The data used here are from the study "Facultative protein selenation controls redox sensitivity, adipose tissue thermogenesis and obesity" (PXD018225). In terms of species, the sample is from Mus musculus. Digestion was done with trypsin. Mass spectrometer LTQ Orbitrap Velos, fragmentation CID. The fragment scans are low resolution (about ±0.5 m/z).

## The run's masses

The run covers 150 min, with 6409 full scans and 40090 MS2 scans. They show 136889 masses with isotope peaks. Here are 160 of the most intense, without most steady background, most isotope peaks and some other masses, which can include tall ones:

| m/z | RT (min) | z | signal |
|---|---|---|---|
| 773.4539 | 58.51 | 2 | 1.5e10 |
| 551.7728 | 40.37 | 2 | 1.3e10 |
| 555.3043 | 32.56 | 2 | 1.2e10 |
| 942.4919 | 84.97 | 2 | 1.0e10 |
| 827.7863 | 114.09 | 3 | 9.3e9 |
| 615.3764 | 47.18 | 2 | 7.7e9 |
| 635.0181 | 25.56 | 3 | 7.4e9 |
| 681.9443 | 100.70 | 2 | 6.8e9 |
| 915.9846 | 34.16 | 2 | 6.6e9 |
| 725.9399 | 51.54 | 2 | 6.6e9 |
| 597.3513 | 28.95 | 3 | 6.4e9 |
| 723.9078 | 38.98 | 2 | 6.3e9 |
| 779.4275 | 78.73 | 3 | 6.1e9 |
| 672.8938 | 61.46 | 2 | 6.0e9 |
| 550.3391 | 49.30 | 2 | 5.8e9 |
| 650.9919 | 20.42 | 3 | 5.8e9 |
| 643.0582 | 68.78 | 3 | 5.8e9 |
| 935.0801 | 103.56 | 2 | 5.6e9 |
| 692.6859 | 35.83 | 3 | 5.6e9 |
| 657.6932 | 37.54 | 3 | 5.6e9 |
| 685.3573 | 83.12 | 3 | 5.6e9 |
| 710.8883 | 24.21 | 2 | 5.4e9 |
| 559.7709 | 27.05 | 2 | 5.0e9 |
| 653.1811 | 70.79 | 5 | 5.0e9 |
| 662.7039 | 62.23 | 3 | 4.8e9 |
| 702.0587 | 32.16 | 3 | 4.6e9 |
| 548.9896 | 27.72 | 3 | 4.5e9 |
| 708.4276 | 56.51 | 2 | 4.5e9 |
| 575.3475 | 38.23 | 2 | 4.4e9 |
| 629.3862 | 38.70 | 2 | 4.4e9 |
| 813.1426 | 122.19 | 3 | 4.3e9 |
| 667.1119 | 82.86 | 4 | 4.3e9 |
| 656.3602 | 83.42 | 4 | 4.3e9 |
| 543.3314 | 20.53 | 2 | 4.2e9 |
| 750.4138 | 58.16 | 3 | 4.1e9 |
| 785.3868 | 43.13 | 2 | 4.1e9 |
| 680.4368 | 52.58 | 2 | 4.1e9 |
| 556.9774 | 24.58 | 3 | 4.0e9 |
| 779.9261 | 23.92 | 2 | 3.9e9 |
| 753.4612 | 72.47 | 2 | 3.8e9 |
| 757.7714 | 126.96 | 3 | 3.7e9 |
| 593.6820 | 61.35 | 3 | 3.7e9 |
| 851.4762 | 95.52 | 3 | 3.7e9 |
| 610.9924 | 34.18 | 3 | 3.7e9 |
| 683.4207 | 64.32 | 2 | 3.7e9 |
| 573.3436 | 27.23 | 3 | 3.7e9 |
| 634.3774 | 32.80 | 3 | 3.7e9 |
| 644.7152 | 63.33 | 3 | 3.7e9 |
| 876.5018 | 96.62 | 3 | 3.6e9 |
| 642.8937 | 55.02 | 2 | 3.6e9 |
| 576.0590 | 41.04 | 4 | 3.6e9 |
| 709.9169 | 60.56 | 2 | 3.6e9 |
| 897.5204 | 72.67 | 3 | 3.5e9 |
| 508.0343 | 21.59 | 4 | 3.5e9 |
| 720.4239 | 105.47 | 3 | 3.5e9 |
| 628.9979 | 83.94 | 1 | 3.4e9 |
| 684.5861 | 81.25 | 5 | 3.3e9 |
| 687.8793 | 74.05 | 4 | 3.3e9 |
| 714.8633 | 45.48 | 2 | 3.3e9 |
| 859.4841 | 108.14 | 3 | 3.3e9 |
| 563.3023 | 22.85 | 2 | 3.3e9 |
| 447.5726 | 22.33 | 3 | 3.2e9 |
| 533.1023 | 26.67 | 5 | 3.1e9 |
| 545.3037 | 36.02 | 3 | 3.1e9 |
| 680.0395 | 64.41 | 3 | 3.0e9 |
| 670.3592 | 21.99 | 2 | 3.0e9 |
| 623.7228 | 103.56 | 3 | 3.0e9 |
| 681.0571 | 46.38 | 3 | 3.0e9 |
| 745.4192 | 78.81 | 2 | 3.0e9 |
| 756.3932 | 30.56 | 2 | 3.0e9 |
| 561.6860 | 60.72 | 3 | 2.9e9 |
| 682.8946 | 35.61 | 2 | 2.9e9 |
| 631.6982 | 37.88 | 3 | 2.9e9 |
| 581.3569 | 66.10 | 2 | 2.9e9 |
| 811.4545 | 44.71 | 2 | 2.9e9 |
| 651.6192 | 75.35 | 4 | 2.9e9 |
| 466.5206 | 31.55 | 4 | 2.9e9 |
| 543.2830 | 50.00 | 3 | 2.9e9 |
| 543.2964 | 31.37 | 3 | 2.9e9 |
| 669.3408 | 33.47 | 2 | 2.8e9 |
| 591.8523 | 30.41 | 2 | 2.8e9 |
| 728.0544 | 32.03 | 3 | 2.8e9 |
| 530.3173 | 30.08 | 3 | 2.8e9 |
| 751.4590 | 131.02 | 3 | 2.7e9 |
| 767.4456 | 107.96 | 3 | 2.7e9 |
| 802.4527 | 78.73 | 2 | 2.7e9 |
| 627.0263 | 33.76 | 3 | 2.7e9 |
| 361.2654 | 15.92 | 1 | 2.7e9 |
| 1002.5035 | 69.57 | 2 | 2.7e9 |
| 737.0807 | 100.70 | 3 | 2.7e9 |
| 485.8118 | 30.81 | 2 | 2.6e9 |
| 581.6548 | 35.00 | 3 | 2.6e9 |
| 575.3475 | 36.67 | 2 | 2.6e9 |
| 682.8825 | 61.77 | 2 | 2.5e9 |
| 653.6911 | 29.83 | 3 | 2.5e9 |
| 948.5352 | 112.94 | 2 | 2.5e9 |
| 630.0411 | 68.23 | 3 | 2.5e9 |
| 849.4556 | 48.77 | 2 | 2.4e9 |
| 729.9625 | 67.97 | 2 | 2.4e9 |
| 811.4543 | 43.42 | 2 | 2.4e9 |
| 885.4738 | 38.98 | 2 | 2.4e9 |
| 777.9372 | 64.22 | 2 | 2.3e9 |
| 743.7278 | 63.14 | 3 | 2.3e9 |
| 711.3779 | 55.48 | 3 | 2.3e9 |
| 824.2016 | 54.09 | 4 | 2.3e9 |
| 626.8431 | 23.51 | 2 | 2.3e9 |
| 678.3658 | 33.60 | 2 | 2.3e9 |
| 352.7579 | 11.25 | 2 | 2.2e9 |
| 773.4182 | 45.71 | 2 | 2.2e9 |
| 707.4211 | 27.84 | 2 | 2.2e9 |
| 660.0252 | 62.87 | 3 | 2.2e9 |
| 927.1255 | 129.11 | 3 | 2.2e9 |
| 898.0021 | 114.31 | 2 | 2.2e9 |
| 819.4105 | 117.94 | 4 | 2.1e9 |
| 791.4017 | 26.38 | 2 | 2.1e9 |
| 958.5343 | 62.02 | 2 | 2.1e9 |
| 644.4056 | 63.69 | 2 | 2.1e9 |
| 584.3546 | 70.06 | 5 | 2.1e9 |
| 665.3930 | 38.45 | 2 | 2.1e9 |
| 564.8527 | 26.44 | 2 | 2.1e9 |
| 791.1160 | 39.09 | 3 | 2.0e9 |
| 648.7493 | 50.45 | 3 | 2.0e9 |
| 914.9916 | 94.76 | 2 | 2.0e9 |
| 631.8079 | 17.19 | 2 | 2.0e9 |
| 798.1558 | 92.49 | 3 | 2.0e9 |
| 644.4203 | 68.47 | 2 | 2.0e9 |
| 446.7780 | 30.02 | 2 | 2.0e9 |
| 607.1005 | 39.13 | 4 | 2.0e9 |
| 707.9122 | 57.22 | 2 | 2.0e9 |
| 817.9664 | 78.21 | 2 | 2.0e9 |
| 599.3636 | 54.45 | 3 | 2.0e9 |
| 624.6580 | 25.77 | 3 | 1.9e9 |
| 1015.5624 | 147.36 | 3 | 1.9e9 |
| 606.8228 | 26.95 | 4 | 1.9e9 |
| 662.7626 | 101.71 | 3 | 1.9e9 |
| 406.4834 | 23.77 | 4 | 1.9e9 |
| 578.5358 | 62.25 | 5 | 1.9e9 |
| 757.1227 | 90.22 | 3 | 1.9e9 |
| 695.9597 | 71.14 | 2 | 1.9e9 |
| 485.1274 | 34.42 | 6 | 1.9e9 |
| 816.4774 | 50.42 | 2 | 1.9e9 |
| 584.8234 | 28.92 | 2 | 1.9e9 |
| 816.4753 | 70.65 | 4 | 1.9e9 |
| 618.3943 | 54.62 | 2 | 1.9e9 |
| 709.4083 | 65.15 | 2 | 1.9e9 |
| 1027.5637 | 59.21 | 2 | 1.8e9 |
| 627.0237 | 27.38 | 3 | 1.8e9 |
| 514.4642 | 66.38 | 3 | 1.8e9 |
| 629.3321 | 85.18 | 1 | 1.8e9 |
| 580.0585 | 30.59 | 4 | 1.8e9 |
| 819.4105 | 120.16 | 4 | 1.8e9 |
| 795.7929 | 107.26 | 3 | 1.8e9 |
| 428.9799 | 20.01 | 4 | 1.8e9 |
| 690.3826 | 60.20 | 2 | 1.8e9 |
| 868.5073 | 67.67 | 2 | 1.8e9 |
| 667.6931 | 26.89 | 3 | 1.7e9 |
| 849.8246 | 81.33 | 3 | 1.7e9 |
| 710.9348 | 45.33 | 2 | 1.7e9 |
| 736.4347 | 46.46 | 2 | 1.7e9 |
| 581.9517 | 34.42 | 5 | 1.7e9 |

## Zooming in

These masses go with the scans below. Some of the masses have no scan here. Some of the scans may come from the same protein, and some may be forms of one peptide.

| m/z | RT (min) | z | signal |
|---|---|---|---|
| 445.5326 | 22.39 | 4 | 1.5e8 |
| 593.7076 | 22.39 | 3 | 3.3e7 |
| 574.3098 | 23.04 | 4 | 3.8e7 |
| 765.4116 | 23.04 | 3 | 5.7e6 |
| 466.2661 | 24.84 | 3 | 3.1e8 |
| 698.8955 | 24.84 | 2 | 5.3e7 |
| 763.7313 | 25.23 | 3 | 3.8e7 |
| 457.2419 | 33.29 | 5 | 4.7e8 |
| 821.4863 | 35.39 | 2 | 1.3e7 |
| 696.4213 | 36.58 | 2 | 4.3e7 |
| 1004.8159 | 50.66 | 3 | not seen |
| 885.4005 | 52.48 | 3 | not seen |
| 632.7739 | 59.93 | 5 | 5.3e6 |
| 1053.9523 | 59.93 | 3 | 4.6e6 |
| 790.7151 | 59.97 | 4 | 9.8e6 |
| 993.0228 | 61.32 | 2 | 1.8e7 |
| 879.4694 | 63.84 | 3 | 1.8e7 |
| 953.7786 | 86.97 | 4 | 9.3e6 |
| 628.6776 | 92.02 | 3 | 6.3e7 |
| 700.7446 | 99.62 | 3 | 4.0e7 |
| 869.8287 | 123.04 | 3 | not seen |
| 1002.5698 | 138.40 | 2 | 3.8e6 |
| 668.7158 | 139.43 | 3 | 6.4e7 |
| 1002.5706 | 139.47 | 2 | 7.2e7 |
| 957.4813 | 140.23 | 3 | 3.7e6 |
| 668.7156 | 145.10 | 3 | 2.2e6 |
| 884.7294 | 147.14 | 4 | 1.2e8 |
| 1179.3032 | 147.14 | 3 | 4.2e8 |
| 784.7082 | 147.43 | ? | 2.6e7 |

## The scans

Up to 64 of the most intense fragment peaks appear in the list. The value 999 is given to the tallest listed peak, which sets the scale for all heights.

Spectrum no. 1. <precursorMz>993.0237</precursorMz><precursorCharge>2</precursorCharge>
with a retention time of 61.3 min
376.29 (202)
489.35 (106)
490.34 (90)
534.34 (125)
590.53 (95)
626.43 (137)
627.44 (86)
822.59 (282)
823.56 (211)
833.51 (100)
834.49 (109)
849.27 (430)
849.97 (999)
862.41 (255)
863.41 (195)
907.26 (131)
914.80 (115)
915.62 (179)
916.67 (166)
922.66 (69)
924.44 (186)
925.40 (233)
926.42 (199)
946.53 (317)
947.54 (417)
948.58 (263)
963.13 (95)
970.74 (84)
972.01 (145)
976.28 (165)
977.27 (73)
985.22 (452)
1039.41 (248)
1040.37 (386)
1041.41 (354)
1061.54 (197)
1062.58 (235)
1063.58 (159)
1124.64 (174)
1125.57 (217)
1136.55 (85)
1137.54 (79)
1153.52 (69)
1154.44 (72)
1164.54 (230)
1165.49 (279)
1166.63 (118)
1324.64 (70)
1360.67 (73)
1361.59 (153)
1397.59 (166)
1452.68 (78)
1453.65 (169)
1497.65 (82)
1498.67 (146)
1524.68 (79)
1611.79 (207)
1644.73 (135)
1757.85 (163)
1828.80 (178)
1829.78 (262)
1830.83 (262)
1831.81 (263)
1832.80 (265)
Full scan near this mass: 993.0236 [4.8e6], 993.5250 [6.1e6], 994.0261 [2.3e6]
Peak labels: 376.29 [y1] | 534.34 [y3] | 833.51 [y6] | 946.53 [y7] | 1061.54 [y8] | 849.27 [y11²⁺] | 924.44 [b5] | 1039.41 [b6] | 907.26 [b5-NH3]
Hits:
1. (+42.01)-MDK(+229.16)YDDLGLEASK(+229.16) (prob. 0.90)
Protein: LIM domain-containing protein 1 (Limd1, Q9QXD8)

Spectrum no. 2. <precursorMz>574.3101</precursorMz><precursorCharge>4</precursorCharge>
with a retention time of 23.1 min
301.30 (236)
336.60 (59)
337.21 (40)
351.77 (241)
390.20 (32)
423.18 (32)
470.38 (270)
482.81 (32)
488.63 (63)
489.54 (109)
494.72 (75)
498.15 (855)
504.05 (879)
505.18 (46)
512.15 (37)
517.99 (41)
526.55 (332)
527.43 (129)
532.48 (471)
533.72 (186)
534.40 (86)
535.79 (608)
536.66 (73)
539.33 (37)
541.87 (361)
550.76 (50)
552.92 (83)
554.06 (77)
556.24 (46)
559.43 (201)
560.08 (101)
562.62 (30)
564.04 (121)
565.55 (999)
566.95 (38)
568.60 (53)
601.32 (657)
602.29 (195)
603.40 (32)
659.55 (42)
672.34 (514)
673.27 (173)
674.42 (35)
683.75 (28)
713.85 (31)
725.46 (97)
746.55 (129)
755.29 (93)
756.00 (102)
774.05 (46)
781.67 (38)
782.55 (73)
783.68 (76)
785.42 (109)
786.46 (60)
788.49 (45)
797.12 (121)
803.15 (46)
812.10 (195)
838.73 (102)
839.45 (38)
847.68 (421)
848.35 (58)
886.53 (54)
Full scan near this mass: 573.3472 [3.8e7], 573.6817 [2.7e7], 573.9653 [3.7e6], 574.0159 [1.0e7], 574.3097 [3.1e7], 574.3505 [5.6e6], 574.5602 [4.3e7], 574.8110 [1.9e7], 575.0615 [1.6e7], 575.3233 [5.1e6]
Peak labels: 390.20 [y4] | 601.32 [y6] | 672.34 [y7] | 785.42 [y8] | 886.53 [y9] | 797.12 [y14²⁺] | 351.77 [b2²⁺] | 755.29 [b8²⁺] | 812.10 [b9²⁺] | 541.87 [b9³⁺] | 847.68 [b10²⁺] | 565.55 [b10³⁺] | 746.55 [b8-H2O²⁺] | 838.73 [b10-H2O²⁺] | 559.43 [a1] | 301.30 [y6²⁺ or y3-H2O] | 504.05 [y5 or b8³⁺] | 602.29 [y6+i] | 673.27 [y7+i] | 786.46 [y8+i]
Hits:
1. (+229.16)-K(+229.16)N(+0.98)NIHC(+125.05)NTIAPNAGSR (prob. 0.85)
2. (+229.16)-K(+229.16)NN(+0.98)IHC(+125.05)NTIAPNAGSR (prob. 0.05)
3. (+229.16)-K(+229.16)NNIHC(+125.05)N(+0.98)TIAPNAGSR (prob. 0.05)
The peaks do not settle the modification site.
Protein: Peroxisomal multifunctional enzyme type 2 (Hsd17b4, P51660)

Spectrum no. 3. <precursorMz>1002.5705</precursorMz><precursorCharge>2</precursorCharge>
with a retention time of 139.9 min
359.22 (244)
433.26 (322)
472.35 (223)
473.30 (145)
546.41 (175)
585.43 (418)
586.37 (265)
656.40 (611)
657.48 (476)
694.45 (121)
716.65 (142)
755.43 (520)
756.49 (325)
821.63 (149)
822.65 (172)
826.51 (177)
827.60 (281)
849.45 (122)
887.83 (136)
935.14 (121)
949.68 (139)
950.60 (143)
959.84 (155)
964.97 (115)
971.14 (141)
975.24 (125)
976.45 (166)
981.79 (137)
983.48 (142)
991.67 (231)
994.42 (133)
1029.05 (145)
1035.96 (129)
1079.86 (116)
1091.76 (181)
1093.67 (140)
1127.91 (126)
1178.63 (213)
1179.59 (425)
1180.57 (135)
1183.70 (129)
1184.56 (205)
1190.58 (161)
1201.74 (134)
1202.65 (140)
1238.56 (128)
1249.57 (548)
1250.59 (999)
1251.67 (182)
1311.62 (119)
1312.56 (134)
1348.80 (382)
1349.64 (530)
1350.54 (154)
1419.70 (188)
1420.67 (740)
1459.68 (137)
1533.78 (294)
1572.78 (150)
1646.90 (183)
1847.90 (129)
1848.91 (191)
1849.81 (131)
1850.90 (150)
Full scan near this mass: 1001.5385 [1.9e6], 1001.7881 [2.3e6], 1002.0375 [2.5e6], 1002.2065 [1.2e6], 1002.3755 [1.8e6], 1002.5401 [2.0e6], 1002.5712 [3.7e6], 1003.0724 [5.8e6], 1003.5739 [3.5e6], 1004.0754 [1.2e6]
Peak labels: 433.26 [y2] | 546.41 [y3] | 821.63 [y5] | 950.60 [y6] | 1178.63 [y7] | 1249.57 [y8] | 1348.80 [y9] | 1419.70 [y10] | 359.22 [b1] | 472.35 [b2] | 585.43 [b3] | 656.40 [b4] | 755.43 [b5] | 826.51 [b6] | 1183.70 [b8] | 1311.62 [b9] | 756.49 [b5+i]
Hits:
1. (+229.16)-ELLAVAC(+125.05)EQFLGK(+229.16) (prob. 0.99)
Protein: Flotillin-2 (Flot2, Q60634)

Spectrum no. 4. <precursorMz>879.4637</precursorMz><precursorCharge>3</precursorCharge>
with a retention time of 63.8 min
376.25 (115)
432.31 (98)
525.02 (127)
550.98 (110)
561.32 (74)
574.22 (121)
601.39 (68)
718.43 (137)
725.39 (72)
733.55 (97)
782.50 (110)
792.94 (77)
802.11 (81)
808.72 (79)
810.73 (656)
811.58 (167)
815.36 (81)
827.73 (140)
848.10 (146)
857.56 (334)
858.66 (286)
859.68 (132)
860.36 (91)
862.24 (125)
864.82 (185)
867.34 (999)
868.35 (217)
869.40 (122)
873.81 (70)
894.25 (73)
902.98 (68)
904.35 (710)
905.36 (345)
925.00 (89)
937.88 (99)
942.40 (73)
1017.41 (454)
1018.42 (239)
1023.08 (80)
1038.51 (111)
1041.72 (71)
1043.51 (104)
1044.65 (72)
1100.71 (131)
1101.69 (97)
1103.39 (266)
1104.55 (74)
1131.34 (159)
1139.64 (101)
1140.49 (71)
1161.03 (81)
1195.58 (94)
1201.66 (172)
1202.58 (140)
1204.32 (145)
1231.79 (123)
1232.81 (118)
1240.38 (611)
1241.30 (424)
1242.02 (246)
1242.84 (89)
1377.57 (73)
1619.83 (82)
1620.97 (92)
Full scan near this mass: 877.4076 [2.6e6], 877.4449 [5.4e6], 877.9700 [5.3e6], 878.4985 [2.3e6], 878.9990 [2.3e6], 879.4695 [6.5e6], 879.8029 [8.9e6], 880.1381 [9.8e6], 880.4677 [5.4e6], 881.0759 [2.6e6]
Peak labels: 376.25 [y1] | 733.55 [y2] | 1043.51 [y4] | 1100.71 [y5] | 550.98 [y5²⁺] | 1201.66 [y6] | 1619.83 [y10] | 810.73 [y10²⁺] | 867.34 [y11²⁺] | 925.00 [y12²⁺] | 1038.51 [y14²⁺] | 1103.39 [y15²⁺] | 1161.03 [y16²⁺] | 432.31 [b2] | 561.32 [b3] | 904.35 [b6] | 1017.41 [b7] | 1131.34 [b16²⁺] | 718.43 [y8²⁺ or b11²⁺] | 873.81 [precursor-H2O³⁺] | 905.36 [b6+i] | 1018.42 [b7+i] | 1044.65 [y4+i] | 1101.69 [y5+i] | 1202.58 [y6+i] | 1620.97 [y10+i]
Hits:
1. (+229.16)-SDENNDLPSSFTGYFK(+229.16)K(+229.16) (prob. 0.90)
Protein: Interferon-inducible GTPase 1 (Iigp1, Q9QZ85)

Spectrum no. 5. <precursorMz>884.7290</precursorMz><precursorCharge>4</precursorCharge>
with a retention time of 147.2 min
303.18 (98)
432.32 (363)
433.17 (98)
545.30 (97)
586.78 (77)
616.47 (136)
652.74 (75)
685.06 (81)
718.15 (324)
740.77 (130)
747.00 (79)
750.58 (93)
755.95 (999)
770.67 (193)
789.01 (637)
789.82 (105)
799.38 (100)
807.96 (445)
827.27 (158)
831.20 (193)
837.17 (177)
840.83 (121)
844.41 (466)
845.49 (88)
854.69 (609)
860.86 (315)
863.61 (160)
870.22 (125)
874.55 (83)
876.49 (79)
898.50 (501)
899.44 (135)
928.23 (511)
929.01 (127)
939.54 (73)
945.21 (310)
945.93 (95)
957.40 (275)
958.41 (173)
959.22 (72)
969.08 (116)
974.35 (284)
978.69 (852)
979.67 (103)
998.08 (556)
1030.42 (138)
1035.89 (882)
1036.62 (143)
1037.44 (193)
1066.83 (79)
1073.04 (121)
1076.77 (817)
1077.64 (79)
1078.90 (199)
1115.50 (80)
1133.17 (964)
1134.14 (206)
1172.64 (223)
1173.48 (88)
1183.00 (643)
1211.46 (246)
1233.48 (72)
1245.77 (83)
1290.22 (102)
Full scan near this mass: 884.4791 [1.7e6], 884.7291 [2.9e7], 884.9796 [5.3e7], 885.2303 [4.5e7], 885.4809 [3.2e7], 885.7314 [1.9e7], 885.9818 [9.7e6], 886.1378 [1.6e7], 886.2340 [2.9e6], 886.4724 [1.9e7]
Peak labels: 303.18 [y2] | 432.32 [y3] | 545.30 [y4] | 616.47 [y5] | 844.41 [y6] | 957.40 [y7] | 1115.50 [y9] | 1172.64 [y10] | 586.78 [y10²⁺] | 770.67 [b9²⁺] | 863.61 [b11²⁺] | 928.23 [b12²⁺] | 978.69 [b13²⁺] | 1076.77 [b15²⁺] | 1133.17 [b16²⁺] | 1183.00 [b17²⁺] | 1211.46 [b18²⁺] | 1290.22 [b20²⁺] | 939.54 [y7-H2O] | 1245.77 [b19-H2O²⁺] | 433.17 [y3+i] | 845.49 [y6+i] | 958.41 [y7+i] | 1173.48 [y10+i]
Hits:
1. (+229.16)-ELLTEFGYK(+229.16)GEETPVIVGSALC(+125.05)ALEQR (prob. 0.99)
Protein: Elongation factor Tu, mitochondrial (Tufm, Q8BFR5)

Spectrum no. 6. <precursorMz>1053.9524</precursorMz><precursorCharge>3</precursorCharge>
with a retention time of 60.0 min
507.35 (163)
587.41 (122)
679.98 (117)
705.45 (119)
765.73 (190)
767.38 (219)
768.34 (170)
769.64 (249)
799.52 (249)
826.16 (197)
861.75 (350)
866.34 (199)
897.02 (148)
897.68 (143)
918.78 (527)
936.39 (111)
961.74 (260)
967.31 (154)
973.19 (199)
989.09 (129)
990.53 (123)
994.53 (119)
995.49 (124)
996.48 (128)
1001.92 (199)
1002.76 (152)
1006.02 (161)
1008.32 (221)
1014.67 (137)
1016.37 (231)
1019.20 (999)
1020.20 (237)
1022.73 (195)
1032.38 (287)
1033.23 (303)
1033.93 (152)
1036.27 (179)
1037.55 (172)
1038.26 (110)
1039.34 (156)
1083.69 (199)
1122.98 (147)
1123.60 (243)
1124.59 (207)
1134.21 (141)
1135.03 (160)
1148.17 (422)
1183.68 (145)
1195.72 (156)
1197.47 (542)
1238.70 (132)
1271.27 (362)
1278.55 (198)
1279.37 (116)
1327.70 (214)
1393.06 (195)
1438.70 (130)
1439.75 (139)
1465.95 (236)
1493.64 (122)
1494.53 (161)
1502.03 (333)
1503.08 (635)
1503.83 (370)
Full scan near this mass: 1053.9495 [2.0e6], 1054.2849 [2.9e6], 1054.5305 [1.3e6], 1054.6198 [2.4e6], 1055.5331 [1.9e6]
Peak labels: 507.35 [y2] | 767.38 [y4] | 866.34 [y5] | 994.53 [y6] | 1123.60 [y7] | 1238.70 [y8] | 1438.70 [y10] | 587.41 [b1] | 799.52 [b3] | 936.39 [b4] | 769.64 [b7²⁺] | 826.16 [b8²⁺] | 861.75 [b9²⁺] | 897.02 [b10²⁺] | 961.74 [b11²⁺] | 1019.20 [b12²⁺] | 1083.69 [b13²⁺] | 1197.47 [b15²⁺] | 1327.70 [b17²⁺] | 1393.06 [b18²⁺] | 1124.59 [y7+i] | 1439.75 [y10+i]
Hits:
1. (+229.16)-K(+229.16)LVHDK(+229.16)ELAAEDEQVFLMK(+229.16) (prob. 0.99)
Protein: Cytoplasmic dynein 1 light intermediate chain 2 (Dync1li2, Q6PDL0)

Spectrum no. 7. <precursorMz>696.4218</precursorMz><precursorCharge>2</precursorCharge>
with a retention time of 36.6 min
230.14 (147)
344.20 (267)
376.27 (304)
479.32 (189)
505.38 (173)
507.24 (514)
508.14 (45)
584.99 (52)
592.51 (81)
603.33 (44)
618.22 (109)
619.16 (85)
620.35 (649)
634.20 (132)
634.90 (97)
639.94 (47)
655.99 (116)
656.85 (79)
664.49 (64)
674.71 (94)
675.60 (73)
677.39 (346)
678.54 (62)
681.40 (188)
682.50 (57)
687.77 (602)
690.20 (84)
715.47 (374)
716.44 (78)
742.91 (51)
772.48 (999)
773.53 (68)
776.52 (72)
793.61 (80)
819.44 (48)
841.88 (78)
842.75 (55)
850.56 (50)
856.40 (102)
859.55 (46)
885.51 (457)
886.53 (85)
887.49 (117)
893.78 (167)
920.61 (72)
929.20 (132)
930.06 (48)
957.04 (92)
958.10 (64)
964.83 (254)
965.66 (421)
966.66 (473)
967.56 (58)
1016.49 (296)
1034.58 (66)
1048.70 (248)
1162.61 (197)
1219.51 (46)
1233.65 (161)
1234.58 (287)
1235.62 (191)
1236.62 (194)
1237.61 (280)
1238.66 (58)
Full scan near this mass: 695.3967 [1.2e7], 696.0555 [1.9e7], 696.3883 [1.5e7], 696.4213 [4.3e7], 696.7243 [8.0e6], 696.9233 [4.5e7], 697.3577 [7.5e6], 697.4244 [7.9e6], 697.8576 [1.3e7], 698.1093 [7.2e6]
Peak labels: 376.27 [y1] | 505.38 [y2] | 715.47 [y4] | 772.48 [y5] | 885.51 [y6] | 1048.70 [y7] | 344.20 [b1] | 507.24 [b2] | 620.35 [b3] | 677.39 [b4] | 887.49 [b6] | 1016.49 [b7] | 603.33 [b3-NH3] | 479.32 [a2] | 592.51 [a3] | 859.55 [a6] | 687.77 [precursor-H2O²⁺] | 508.14 [b2+i] | 678.54 [b4+i] | 716.44 [y4+i] | 773.53 [y5+i] | 886.53 [y6+i]
Hits:
1. (+229.16)-NYLGPIEK(+229.16) (prob. 0.99)
Protein: Calcium uptake protein 2, mitochondrial (Micu2, Q8CD10)

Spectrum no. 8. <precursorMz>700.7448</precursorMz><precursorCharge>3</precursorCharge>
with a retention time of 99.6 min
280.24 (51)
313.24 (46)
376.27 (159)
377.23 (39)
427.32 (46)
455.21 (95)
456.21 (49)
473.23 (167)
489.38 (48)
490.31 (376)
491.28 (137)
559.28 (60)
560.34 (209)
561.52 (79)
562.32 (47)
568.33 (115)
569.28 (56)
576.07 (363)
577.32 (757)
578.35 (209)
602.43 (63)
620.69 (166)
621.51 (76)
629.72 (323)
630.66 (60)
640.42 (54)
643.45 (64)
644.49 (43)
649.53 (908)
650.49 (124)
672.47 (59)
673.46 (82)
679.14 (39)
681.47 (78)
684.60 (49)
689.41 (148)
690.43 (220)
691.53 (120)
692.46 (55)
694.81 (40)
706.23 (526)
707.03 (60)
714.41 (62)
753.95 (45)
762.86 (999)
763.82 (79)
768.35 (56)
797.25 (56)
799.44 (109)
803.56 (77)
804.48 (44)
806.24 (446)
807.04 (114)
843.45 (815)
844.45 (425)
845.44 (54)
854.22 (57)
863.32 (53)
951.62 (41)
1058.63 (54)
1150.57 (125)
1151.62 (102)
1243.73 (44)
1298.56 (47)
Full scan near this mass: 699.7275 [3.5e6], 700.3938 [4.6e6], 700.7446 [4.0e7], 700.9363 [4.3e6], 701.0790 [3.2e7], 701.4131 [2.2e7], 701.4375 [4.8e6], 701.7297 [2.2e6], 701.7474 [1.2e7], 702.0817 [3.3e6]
Peak labels: 376.27 [y1] | 490.31 [y2] | 577.32 [y3] | 690.43 [y4] | 803.56 [y5] | 629.72 [y9²⁺] | 473.23 [b2] | 643.45 [b4] | 714.41 [b5] | 843.45 [b6] | 1150.57 [b9] | 576.07 [b9²⁺] | 649.53 [b10²⁺] | 706.23 [b11²⁺] | 762.86 [b12²⁺] | 806.24 [b13²⁺] | 559.28 [y3-H2O] | 560.34 [y3-NH3] | 672.47 [y4-H2O] | 673.46 [y4-NH3] | 455.21 [b2-H2O] | 640.42 [b10-H2O²⁺] | 377.23 [y1+i] | 491.28 [y2+i] | 561.52 [y3-NH3+i] | 578.35 [y3+i] | 691.53 [y4+i] | 804.48 [y5+i] | 844.45 [b6+i] | 1151.62 [b9+i]
Hits:
1. (+229.16)-ENGIAEPPIFLLSNK(+229.16) (prob. 0.65)
2. (+229.16)-ENGIAEPPIFLISNK(+229.16) (prob. 0.35)
I/L variants: identical fragment masses.
Protein: Interferon-inducible GTPase 1 (Iigp1, Q9QZ85)

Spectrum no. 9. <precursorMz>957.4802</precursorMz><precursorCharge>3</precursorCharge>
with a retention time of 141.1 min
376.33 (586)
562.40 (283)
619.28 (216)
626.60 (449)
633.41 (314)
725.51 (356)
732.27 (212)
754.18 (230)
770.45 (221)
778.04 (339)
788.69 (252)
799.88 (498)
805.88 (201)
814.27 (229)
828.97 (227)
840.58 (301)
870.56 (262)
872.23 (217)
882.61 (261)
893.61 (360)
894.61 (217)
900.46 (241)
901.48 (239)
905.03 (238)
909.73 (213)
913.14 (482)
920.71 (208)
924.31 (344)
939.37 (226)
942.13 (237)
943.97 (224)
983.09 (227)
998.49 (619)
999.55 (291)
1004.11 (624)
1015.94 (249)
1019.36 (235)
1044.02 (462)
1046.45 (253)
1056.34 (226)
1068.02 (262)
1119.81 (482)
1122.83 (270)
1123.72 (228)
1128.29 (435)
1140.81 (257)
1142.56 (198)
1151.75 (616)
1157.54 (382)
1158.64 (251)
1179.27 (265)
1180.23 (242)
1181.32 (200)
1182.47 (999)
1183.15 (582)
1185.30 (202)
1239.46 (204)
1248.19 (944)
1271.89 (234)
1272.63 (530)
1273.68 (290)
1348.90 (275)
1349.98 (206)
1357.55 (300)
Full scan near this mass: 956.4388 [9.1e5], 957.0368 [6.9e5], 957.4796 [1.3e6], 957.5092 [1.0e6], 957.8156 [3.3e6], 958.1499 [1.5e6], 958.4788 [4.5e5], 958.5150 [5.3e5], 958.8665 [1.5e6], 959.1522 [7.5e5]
Peak labels: 376.33 [y1] | 562.40 [y3] | 633.41 [y4] | 770.45 [y5] | 998.49 [y6] | 799.88 [y11²⁺] | 1015.94 [y15²⁺] | 1271.89 [y20²⁺] | 626.60 [b4] | 725.51 [b5] | 840.58 [b6] | 1157.54 [b9] | 1272.63 [b10] | 1119.81 [b17²⁺] | 1248.19 [b20²⁺] | 999.55 [y6+i] | 1158.64 [b9+i] | 1273.68 [b10+i]
Hits:
1. (+229.16)-VAILVDDMADTC(+125.05)GTIC(+125.05)HAADK(+229.16) (prob. 0.99)
Protein: Ribose-phosphate pyrophosphokinase 1 (Prps1, Q9D7G0) (or a close relative)

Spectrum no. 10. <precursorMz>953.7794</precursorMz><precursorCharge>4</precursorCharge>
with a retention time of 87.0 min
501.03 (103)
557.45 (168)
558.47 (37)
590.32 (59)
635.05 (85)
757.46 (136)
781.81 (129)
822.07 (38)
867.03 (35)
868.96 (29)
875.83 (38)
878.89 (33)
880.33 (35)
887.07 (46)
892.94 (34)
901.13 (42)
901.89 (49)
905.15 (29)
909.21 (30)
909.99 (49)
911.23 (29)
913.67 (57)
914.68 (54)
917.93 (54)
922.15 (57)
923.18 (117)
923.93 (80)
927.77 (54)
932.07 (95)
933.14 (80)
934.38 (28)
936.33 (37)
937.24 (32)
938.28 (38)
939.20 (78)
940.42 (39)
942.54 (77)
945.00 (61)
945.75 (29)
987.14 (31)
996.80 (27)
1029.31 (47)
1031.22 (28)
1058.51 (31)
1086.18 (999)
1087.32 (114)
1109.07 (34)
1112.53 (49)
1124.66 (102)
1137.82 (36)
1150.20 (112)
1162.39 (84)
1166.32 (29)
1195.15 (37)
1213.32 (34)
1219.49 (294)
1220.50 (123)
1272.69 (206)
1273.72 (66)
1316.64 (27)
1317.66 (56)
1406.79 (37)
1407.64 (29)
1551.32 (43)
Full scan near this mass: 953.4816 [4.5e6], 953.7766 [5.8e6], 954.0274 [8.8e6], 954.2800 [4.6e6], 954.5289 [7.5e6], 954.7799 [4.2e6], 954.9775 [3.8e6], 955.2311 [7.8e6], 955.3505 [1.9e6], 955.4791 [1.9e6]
Peak labels: 501.03 [y6²⁺] | 757.46 [y11²⁺] | 1272.69 [y20²⁺] | 1124.66 [y26³⁺] | 1162.39 [y27³⁺] | 557.45 [b3] | 635.05 [b8²⁺] | 1150.20 [b17²⁺] | 1406.79 [b22²⁺] | 558.47 [b3+i]
Hits:
1. (+229.16)-VIDPVTGK(+229.16)PC(+125.05)AGTAYLESPLSEPREELK(+229.16) (prob. 0.90)
Protein: Small ribosomal subunit protein uS17m (Mrps17, Q9CQE3)

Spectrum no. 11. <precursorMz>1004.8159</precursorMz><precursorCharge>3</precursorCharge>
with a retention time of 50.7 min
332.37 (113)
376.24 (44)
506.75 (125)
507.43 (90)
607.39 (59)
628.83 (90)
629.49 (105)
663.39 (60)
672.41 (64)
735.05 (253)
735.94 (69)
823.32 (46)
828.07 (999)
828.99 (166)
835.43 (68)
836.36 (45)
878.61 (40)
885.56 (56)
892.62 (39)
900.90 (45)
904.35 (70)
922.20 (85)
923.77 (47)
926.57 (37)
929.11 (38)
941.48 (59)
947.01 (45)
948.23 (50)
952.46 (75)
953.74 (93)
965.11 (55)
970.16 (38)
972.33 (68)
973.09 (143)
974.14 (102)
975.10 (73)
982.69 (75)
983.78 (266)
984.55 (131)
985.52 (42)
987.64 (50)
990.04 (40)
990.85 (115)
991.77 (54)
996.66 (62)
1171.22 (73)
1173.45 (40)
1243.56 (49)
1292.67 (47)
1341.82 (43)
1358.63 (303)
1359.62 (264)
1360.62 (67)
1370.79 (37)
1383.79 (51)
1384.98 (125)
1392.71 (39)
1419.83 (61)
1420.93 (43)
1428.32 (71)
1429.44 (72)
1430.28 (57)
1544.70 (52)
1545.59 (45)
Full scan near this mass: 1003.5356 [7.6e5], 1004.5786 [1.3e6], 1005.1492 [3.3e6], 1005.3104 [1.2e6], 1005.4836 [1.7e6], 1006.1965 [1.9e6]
Peak labels: 376.24 [y1] | 663.39 [y3] | 332.37 [y3²⁺] | 941.48 [y5] | 506.75 [y6²⁺] | 628.83 [y8²⁺] | 735.05 [y10²⁺] | 828.07 [y12²⁺] | 885.56 [y13²⁺] | 929.11 [y14²⁺] | 1171.22 [y18²⁺] | 672.41 [b4] | 835.43 [b5] | 1243.56 [b9] | 1358.63 [b10] | 1544.70 [b12] | 836.36 [b5+i] | 1359.62 [b10+i] | 1545.59 [b12+i]
Hits:
1. (+229.16)-TVIEYYSASN(+0.98)GEPDEDAYDMRK(+229.16) (prob. 0.98)
Protein: N-alpha-acetyltransferase 20 (Naa20, P61600)

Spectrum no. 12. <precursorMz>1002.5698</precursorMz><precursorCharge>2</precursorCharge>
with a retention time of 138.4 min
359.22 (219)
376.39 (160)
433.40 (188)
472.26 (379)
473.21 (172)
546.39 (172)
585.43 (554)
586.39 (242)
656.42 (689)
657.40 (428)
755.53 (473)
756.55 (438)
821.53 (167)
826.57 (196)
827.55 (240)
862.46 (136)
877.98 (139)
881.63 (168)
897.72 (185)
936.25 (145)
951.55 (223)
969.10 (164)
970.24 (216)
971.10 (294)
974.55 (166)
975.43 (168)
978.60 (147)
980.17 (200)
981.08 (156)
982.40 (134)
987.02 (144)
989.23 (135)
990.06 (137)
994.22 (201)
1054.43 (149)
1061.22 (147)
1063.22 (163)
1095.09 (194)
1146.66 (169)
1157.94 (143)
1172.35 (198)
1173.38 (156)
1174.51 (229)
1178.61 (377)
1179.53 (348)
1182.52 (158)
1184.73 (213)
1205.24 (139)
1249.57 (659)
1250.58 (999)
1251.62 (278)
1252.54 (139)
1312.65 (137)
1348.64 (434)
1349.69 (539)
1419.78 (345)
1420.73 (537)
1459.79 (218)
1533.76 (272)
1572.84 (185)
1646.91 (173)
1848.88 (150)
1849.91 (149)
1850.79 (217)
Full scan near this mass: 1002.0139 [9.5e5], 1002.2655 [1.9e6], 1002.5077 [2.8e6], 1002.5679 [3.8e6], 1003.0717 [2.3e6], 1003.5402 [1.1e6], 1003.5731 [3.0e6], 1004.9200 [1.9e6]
Same precursor as scan 3, but 2 min earlier. Shared peaks include scan 3's b6, y2, y3, y5, y7, y8, y9 and y10.
Peak labels: 376.39 [y1] | 433.40 [y2] | 546.39 [y3] | 821.53 [y5] | 1178.61 [y7] | 1249.57 [y8] | 1348.64 [y9] | 1419.78 [y10] | 359.22 [b1] | 472.26 [b2] | 585.43 [b3] | 656.42 [b4] | 755.53 [b5] | 826.57 [b6] | 586.39 [b3+i] | 1179.53 [y7+i]
Hits:
1. (+229.16)-ELLAVAC(+125.05)EQFLGK(+229.16) (prob. 0.99)
Protein: Flotillin-2 (Flot2, Q60634)

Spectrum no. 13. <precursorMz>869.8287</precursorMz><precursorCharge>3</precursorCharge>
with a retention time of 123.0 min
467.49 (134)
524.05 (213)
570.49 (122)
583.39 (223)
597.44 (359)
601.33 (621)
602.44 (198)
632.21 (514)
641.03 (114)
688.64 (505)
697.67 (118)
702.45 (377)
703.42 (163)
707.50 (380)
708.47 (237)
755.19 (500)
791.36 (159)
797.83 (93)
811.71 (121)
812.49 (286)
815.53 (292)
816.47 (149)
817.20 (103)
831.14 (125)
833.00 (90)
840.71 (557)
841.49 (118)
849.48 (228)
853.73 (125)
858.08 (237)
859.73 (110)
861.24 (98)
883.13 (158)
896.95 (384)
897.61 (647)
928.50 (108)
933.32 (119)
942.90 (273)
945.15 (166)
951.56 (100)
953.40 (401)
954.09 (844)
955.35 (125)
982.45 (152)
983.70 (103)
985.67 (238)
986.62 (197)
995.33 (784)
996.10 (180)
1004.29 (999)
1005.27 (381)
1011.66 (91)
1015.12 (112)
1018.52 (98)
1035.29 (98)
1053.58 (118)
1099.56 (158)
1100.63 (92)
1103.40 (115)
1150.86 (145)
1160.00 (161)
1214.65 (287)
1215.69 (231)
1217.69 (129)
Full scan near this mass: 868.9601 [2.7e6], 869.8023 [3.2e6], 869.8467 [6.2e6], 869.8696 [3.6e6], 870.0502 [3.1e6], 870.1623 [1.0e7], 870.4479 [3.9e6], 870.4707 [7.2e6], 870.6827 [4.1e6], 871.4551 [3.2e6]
Peak labels: none made
Hits: no reliable match

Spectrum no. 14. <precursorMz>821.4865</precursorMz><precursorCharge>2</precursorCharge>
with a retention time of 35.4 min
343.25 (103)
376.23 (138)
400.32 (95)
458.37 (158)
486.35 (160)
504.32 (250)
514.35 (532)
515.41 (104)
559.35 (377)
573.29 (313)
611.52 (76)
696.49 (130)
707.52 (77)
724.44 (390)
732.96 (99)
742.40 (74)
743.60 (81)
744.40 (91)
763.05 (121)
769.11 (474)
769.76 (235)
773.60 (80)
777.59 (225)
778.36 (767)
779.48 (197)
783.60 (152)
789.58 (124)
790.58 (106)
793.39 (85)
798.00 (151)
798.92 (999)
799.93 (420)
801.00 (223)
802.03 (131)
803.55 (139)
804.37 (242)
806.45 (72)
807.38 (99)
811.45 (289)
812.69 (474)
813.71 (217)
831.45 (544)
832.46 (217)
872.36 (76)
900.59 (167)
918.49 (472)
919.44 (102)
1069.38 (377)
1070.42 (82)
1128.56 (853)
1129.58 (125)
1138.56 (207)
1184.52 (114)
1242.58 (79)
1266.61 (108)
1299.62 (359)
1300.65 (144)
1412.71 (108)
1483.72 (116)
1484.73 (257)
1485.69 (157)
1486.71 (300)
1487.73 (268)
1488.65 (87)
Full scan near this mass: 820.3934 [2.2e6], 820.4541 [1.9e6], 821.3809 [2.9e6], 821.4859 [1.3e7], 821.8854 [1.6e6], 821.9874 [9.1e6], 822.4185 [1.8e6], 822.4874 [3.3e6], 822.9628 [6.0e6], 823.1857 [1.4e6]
Peak labels: 376.23 [y1] | 504.32 [y2] | 831.45 [y5] | 918.49 [y6] | 1128.56 [y8] | 1242.58 [y9] | 1299.62 [y10] | 343.25 [b1] | 400.32 [b2] | 514.35 [b3] | 611.52 [b4] | 724.44 [b5] | 811.45 [b6] | 1138.56 [b9] | 1266.61 [b10] | 707.52 [b5-NH3] | 793.39 [b6-H2O] | 486.35 [a3 or y2-H2O] | 812.69 [precursor-H2O²⁺] | 515.41 [b3+i] | 832.46 [y5+i] | 919.44 [y6+i] | 1129.58 [y8+i] | 1300.65 [y10+i]
Hits:
1. (+229.16)-LGNPLSPTEQK(+229.16) (prob. 0.99)
Protein: DnaJ homolog subfamily C member 28 (Dnajc28, Q8VCE1)

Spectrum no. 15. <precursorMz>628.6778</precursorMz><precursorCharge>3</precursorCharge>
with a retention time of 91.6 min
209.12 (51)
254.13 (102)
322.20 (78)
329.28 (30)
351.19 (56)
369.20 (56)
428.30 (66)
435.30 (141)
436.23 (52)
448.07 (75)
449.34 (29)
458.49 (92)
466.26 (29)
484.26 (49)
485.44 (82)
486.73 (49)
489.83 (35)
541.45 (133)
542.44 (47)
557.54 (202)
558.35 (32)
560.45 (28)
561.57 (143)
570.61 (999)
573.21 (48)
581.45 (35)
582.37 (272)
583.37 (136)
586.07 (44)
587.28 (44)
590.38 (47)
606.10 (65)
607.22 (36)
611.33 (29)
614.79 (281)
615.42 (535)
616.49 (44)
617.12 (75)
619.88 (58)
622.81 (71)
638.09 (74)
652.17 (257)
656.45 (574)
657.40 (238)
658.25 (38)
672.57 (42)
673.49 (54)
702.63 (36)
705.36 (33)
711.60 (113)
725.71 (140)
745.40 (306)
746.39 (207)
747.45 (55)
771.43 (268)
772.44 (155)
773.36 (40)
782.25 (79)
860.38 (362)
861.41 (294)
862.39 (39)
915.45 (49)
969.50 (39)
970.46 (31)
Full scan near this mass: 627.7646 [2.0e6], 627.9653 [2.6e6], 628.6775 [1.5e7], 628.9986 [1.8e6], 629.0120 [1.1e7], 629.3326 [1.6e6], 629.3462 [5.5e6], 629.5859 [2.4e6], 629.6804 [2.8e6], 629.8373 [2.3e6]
Peak labels: none made
Hits: no reliable match

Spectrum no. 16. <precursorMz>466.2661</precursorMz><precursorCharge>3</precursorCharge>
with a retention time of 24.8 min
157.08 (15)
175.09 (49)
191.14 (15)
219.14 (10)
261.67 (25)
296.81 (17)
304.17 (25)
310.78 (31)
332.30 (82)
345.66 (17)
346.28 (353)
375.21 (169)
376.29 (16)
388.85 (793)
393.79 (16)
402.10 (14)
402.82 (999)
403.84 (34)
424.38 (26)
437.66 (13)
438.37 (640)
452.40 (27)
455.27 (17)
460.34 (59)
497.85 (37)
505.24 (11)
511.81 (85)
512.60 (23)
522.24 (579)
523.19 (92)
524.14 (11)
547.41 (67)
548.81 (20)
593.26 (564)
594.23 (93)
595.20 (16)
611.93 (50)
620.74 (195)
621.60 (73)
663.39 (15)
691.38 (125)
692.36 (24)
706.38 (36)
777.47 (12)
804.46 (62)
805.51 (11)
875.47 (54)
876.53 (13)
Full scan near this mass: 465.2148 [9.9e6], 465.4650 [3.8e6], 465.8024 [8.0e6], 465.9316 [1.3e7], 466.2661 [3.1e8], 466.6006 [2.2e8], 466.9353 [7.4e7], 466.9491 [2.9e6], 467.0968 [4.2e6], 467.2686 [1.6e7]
Peak labels: 175.09 [y1] | 304.17 [y2] | 375.21 [y3] | 522.24 [y4] | 261.67 [y4²⁺] | 593.26 [y5] | 706.38 [y6] | 388.85 [y7²⁺] | 310.78 [b3²⁺] | 691.38 [b4] | 346.28 [b4²⁺] | 804.46 [b5] | 402.82 [b5²⁺] | 875.47 [b6] | 438.37 [b6²⁺] | 511.81 [b7²⁺] | 547.41 [b8²⁺] | 611.93 [b9²⁺] | 460.34 [precursor-H2O³⁺] | 376.29 [y3+i] | 523.19 [y4+i] | 594.23 [y5+i] | 692.36 [b4+i] | 805.51 [b5+i] | 876.53 [b6+i]
Hits:
1. (+229.16)-RAYALAFAER (prob. 0.90)
Protein: Peroxisomal multifunctional enzyme type 2 (Hsd17b4, P51660)

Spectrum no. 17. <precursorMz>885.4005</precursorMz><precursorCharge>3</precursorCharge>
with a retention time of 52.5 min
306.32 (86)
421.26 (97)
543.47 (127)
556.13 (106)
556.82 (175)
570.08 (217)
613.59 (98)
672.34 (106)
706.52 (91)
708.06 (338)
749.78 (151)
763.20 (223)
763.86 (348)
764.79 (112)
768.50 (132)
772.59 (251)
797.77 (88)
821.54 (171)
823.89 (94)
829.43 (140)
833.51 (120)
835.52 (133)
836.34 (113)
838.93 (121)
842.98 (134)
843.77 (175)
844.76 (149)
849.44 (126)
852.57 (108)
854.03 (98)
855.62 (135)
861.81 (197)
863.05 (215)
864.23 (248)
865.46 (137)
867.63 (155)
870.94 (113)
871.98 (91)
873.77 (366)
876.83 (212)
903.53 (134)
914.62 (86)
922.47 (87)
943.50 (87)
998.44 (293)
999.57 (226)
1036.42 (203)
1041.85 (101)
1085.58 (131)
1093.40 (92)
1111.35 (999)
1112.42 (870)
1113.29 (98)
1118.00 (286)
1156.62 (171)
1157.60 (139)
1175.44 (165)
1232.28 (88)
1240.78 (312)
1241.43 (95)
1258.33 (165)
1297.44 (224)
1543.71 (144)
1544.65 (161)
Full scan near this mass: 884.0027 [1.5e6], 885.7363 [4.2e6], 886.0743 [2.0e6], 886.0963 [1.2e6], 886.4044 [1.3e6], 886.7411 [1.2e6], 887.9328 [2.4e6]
Against scan 11, this peptide measures about 358.25 Da lighter. Recurring here: scan 11's b4 and b5. Shifted by that mass, divided by the ion's charge: scan 11's y10²⁺ to 556.13 (y9²⁺ here), y13²⁺ to 706.52 (y12²⁺ here), y14²⁺ to 749.78 (y13²⁺ here).
Peak labels: 306.32 [y2] | 421.26 [y3] | 1111.35 [y9] | 556.13 [y9²⁺] | 1297.44 [y11] | 706.52 [y12²⁺] | 749.78 [y13²⁺] | 672.34 [b4] | 835.52 [b5] | 998.44 [b6] | 1085.58 [b7] | 1156.62 [b8] | 708.06 [b11²⁺] | 1543.71 [b12] | 772.59 [b12²⁺] | 1036.42 [b17²⁺] | 1118.00 [b18²⁺] | 1175.44 [b19²⁺] | 1240.78 [b20²⁺] | 1093.40 [y9-H2O] | 543.47 [b3 or b7²⁺] | 999.57 [b6+i] | 1112.42 [y9+i] | 1157.60 [b8+i] | 1544.65 [b12+i]
Hits:
1. (+229.16)-TVIEYYSASNGEPDEDAYDMR (prob. 0.99)
Protein: N-alpha-acetyltransferase 20 (Naa20, P61600)

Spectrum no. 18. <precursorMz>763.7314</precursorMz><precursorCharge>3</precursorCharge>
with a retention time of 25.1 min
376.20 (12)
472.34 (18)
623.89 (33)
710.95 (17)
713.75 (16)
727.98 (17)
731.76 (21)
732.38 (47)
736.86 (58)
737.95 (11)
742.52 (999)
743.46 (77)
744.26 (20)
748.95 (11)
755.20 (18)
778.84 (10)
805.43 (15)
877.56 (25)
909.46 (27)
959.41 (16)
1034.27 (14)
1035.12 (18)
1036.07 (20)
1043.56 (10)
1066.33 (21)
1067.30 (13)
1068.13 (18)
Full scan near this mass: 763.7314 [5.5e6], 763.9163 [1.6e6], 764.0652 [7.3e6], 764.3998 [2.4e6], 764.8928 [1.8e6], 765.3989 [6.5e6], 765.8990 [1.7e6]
Peak labels: 623.89 [y8²⁺] | 736.86 [y10²⁺] | 909.46 [y13²⁺] | 742.52 [b11²⁺]
Hits:
1. (+229.16)-NQPM(+15.99)TPEAVRDNWEK(+229.16) (prob. 0.90)
Protein: Peroxisomal multifunctional enzyme type 2 (Hsd17b4, P51660)

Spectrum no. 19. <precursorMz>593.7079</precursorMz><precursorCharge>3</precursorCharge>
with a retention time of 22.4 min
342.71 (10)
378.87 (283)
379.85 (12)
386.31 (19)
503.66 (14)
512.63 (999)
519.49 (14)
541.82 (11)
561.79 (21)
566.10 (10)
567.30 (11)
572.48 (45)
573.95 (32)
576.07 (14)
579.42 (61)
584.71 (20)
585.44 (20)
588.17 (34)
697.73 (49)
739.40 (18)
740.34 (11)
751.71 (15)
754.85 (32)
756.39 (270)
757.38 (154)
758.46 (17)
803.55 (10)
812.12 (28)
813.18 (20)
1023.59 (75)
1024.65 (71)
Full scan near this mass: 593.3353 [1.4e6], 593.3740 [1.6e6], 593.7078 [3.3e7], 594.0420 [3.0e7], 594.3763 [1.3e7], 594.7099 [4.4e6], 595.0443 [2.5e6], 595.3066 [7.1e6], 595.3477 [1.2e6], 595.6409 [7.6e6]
Peak labels: 1023.59 [y7] | 512.63 [y7²⁺] | 697.73 [y11²⁺] | 756.39 [b5] | 378.87 [b5²⁺] | 754.85 [b10²⁺] | 757.38 [b5+i]
Hits:
1. (+229.16)-RPGTDPALLK(+229.16)PR (prob. 0.90)
Protein: Translation initiation factor IF-2, mitochondrial (Mtif2, Q91YJ5)

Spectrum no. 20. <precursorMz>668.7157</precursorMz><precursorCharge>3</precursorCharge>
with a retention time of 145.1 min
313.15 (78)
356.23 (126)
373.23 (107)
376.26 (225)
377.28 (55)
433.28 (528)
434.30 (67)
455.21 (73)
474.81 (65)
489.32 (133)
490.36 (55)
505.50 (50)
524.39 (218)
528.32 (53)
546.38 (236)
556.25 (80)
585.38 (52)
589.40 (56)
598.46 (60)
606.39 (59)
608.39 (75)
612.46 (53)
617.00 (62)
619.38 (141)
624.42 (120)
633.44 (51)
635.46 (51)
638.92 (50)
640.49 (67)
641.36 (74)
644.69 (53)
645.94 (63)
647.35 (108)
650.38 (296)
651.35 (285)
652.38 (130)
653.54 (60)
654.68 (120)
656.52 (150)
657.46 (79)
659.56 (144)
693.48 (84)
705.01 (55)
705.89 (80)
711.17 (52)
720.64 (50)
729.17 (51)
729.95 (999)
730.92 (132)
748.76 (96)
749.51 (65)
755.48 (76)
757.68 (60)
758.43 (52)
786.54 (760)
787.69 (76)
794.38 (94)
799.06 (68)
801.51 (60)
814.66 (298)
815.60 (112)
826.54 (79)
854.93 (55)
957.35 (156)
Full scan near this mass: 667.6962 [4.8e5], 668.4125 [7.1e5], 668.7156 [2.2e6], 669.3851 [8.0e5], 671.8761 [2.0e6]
Same neutral mass as scan 12, in a different charge state, but 7 min later. Shared peaks include that scan's b3, b5, b6, y1, y2 and y3.
Peak labels: 376.26 [y1] | 433.28 [y2] | 546.38 [y3] | 693.48 [y4] | 585.38 [b3] | 755.48 [b5] | 826.54 [b6] | 729.95 [b10²⁺] | 786.54 [b11²⁺] | 647.35 [b9-H2O²⁺] | 656.52 [b9²⁺ or b4] | 814.66 [y12-H2O²⁺ or b12²⁺] | 377.28 [y1+i] | 434.30 [y2+i]
Hits:
1. (+229.16)-ELLAVAC(+125.05)EQFLGK(+229.16) (prob. 0.99)
Protein: Flotillin-2 (Flot2, Q60634)

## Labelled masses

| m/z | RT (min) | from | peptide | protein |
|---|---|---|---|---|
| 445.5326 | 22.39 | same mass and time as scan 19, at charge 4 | (+229.16)-RPGTDPALLK(+229.16)PR | Mtif2 |
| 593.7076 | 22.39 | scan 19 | (+229.16)-RPGTDPALLK(+229.16)PR | Mtif2 |
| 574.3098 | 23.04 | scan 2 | (+229.16)-K(+229.16)N(+0.98)NIHC(+125.05)NTIAPNAGSR (site uncertain) | Hsd17b4 |
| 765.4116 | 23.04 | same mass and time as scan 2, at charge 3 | (+229.16)-K(+229.16)N(+0.98)NIHC(+125.05)NTIAPNAGSR (site uncertain) | Hsd17b4 |
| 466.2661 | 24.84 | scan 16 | (+229.16)-RAYALAFAER | Hsd17b4 |
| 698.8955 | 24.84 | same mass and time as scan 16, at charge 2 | (+229.16)-RAYALAFAER | Hsd17b4 |
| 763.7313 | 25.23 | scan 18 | (+229.16)-NQPM(+15.99)TPEAVRDNWEK(+229.16) | Hsd17b4 |
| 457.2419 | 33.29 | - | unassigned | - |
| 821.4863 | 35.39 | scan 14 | (+229.16)-LGNPLSPTEQK(+229.16) | Dnajc28 |
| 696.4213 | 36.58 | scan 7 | (+229.16)-NYLGPIEK(+229.16) | Micu2 |
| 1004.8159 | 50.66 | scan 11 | (+229.16)-TVIEYYSASN(+0.98)GEPDEDAYDMRK(+229.16) | Naa20 |
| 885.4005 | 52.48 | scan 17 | (+229.16)-TVIEYYSASNGEPDEDAYDMR | Naa20 |
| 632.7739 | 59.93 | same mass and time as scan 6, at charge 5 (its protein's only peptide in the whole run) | (+229.16)-K(+229.16)LVHDK(+229.16)ELAAEDEQVFLMK(+229.16) | Dync1li2 (rests on one peptide) |
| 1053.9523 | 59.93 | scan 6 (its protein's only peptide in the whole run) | (+229.16)-K(+229.16)LVHDK(+229.16)ELAAEDEQVFLMK(+229.16) | Dync1li2 (rests on one peptide) |
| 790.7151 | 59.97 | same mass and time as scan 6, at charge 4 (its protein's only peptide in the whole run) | (+229.16)-K(+229.16)LVHDK(+229.16)ELAAEDEQVFLMK(+229.16) | Dync1li2 (rests on one peptide) |
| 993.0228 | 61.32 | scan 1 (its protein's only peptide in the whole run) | (+42.01)-MDK(+229.16)YDDLGLEASK(+229.16) | Limd1 (rests on one peptide) |
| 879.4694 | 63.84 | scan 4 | (+229.16)-SDENNDLPSSFTGYFK(+229.16)K(+229.16) | Iigp1 |
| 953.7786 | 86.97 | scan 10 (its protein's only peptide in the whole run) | (+229.16)-VIDPVTGK(+229.16)PC(+125.05)AGTAYLESPLSEPREELK(+229.16) | Mrps17 (rests on one peptide) |
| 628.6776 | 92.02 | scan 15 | unassigned | - |
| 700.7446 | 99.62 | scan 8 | (+229.16)-ENGIAEPPIFLLSNK(+229.16) (I or L uncertain) | Iigp1 |
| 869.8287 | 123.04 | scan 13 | unassigned | - |
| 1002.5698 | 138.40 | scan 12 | (+229.16)-ELLAVAC(+125.05)EQFLGK(+229.16) | Flot2 |
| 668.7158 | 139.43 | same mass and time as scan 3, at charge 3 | (+229.16)-ELLAVAC(+125.05)EQFLGK(+229.16) | Flot2 |
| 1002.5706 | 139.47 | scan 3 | (+229.16)-ELLAVAC(+125.05)EQFLGK(+229.16) | Flot2 |
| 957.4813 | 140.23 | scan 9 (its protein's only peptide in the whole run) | (+229.16)-VAILVDDMADTC(+125.05)GTIC(+125.05)HAADK(+229.16) | Prps1 (or a close relative) (rests on one peptide) |
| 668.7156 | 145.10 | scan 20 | (+229.16)-ELLAVAC(+125.05)EQFLGK(+229.16) | Flot2 |
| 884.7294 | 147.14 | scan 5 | (+229.16)-ELLTEFGYK(+229.16)GEETPVIVGSALC(+125.05)ALEQR | Tufm |
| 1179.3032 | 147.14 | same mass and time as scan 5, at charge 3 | (+229.16)-ELLTEFGYK(+229.16)GEETPVIVGSALC(+125.05)ALEQR | Tufm |
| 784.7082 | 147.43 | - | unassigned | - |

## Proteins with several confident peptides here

- Scans 2, 16 and 18: 3 peptides of Peroxisomal multifunctional enzyme type 2 (Hsd17b4, P51660). These scans cover residues 23-32, 184-199 and 261-275 of its 735 residues.
- Scans 4 and 8: 2 peptides of Interferon-inducible GTPase 1 (Iigp1, Q9QZ85). These scans cover residues 10-26 and 219-233 of its 413 residues.
- Scans 11 and 17: 2 peptides of N-alpha-acetyltransferase 20 (Naa20, P61600). These scans cover residues 133-154 of its 178 residues.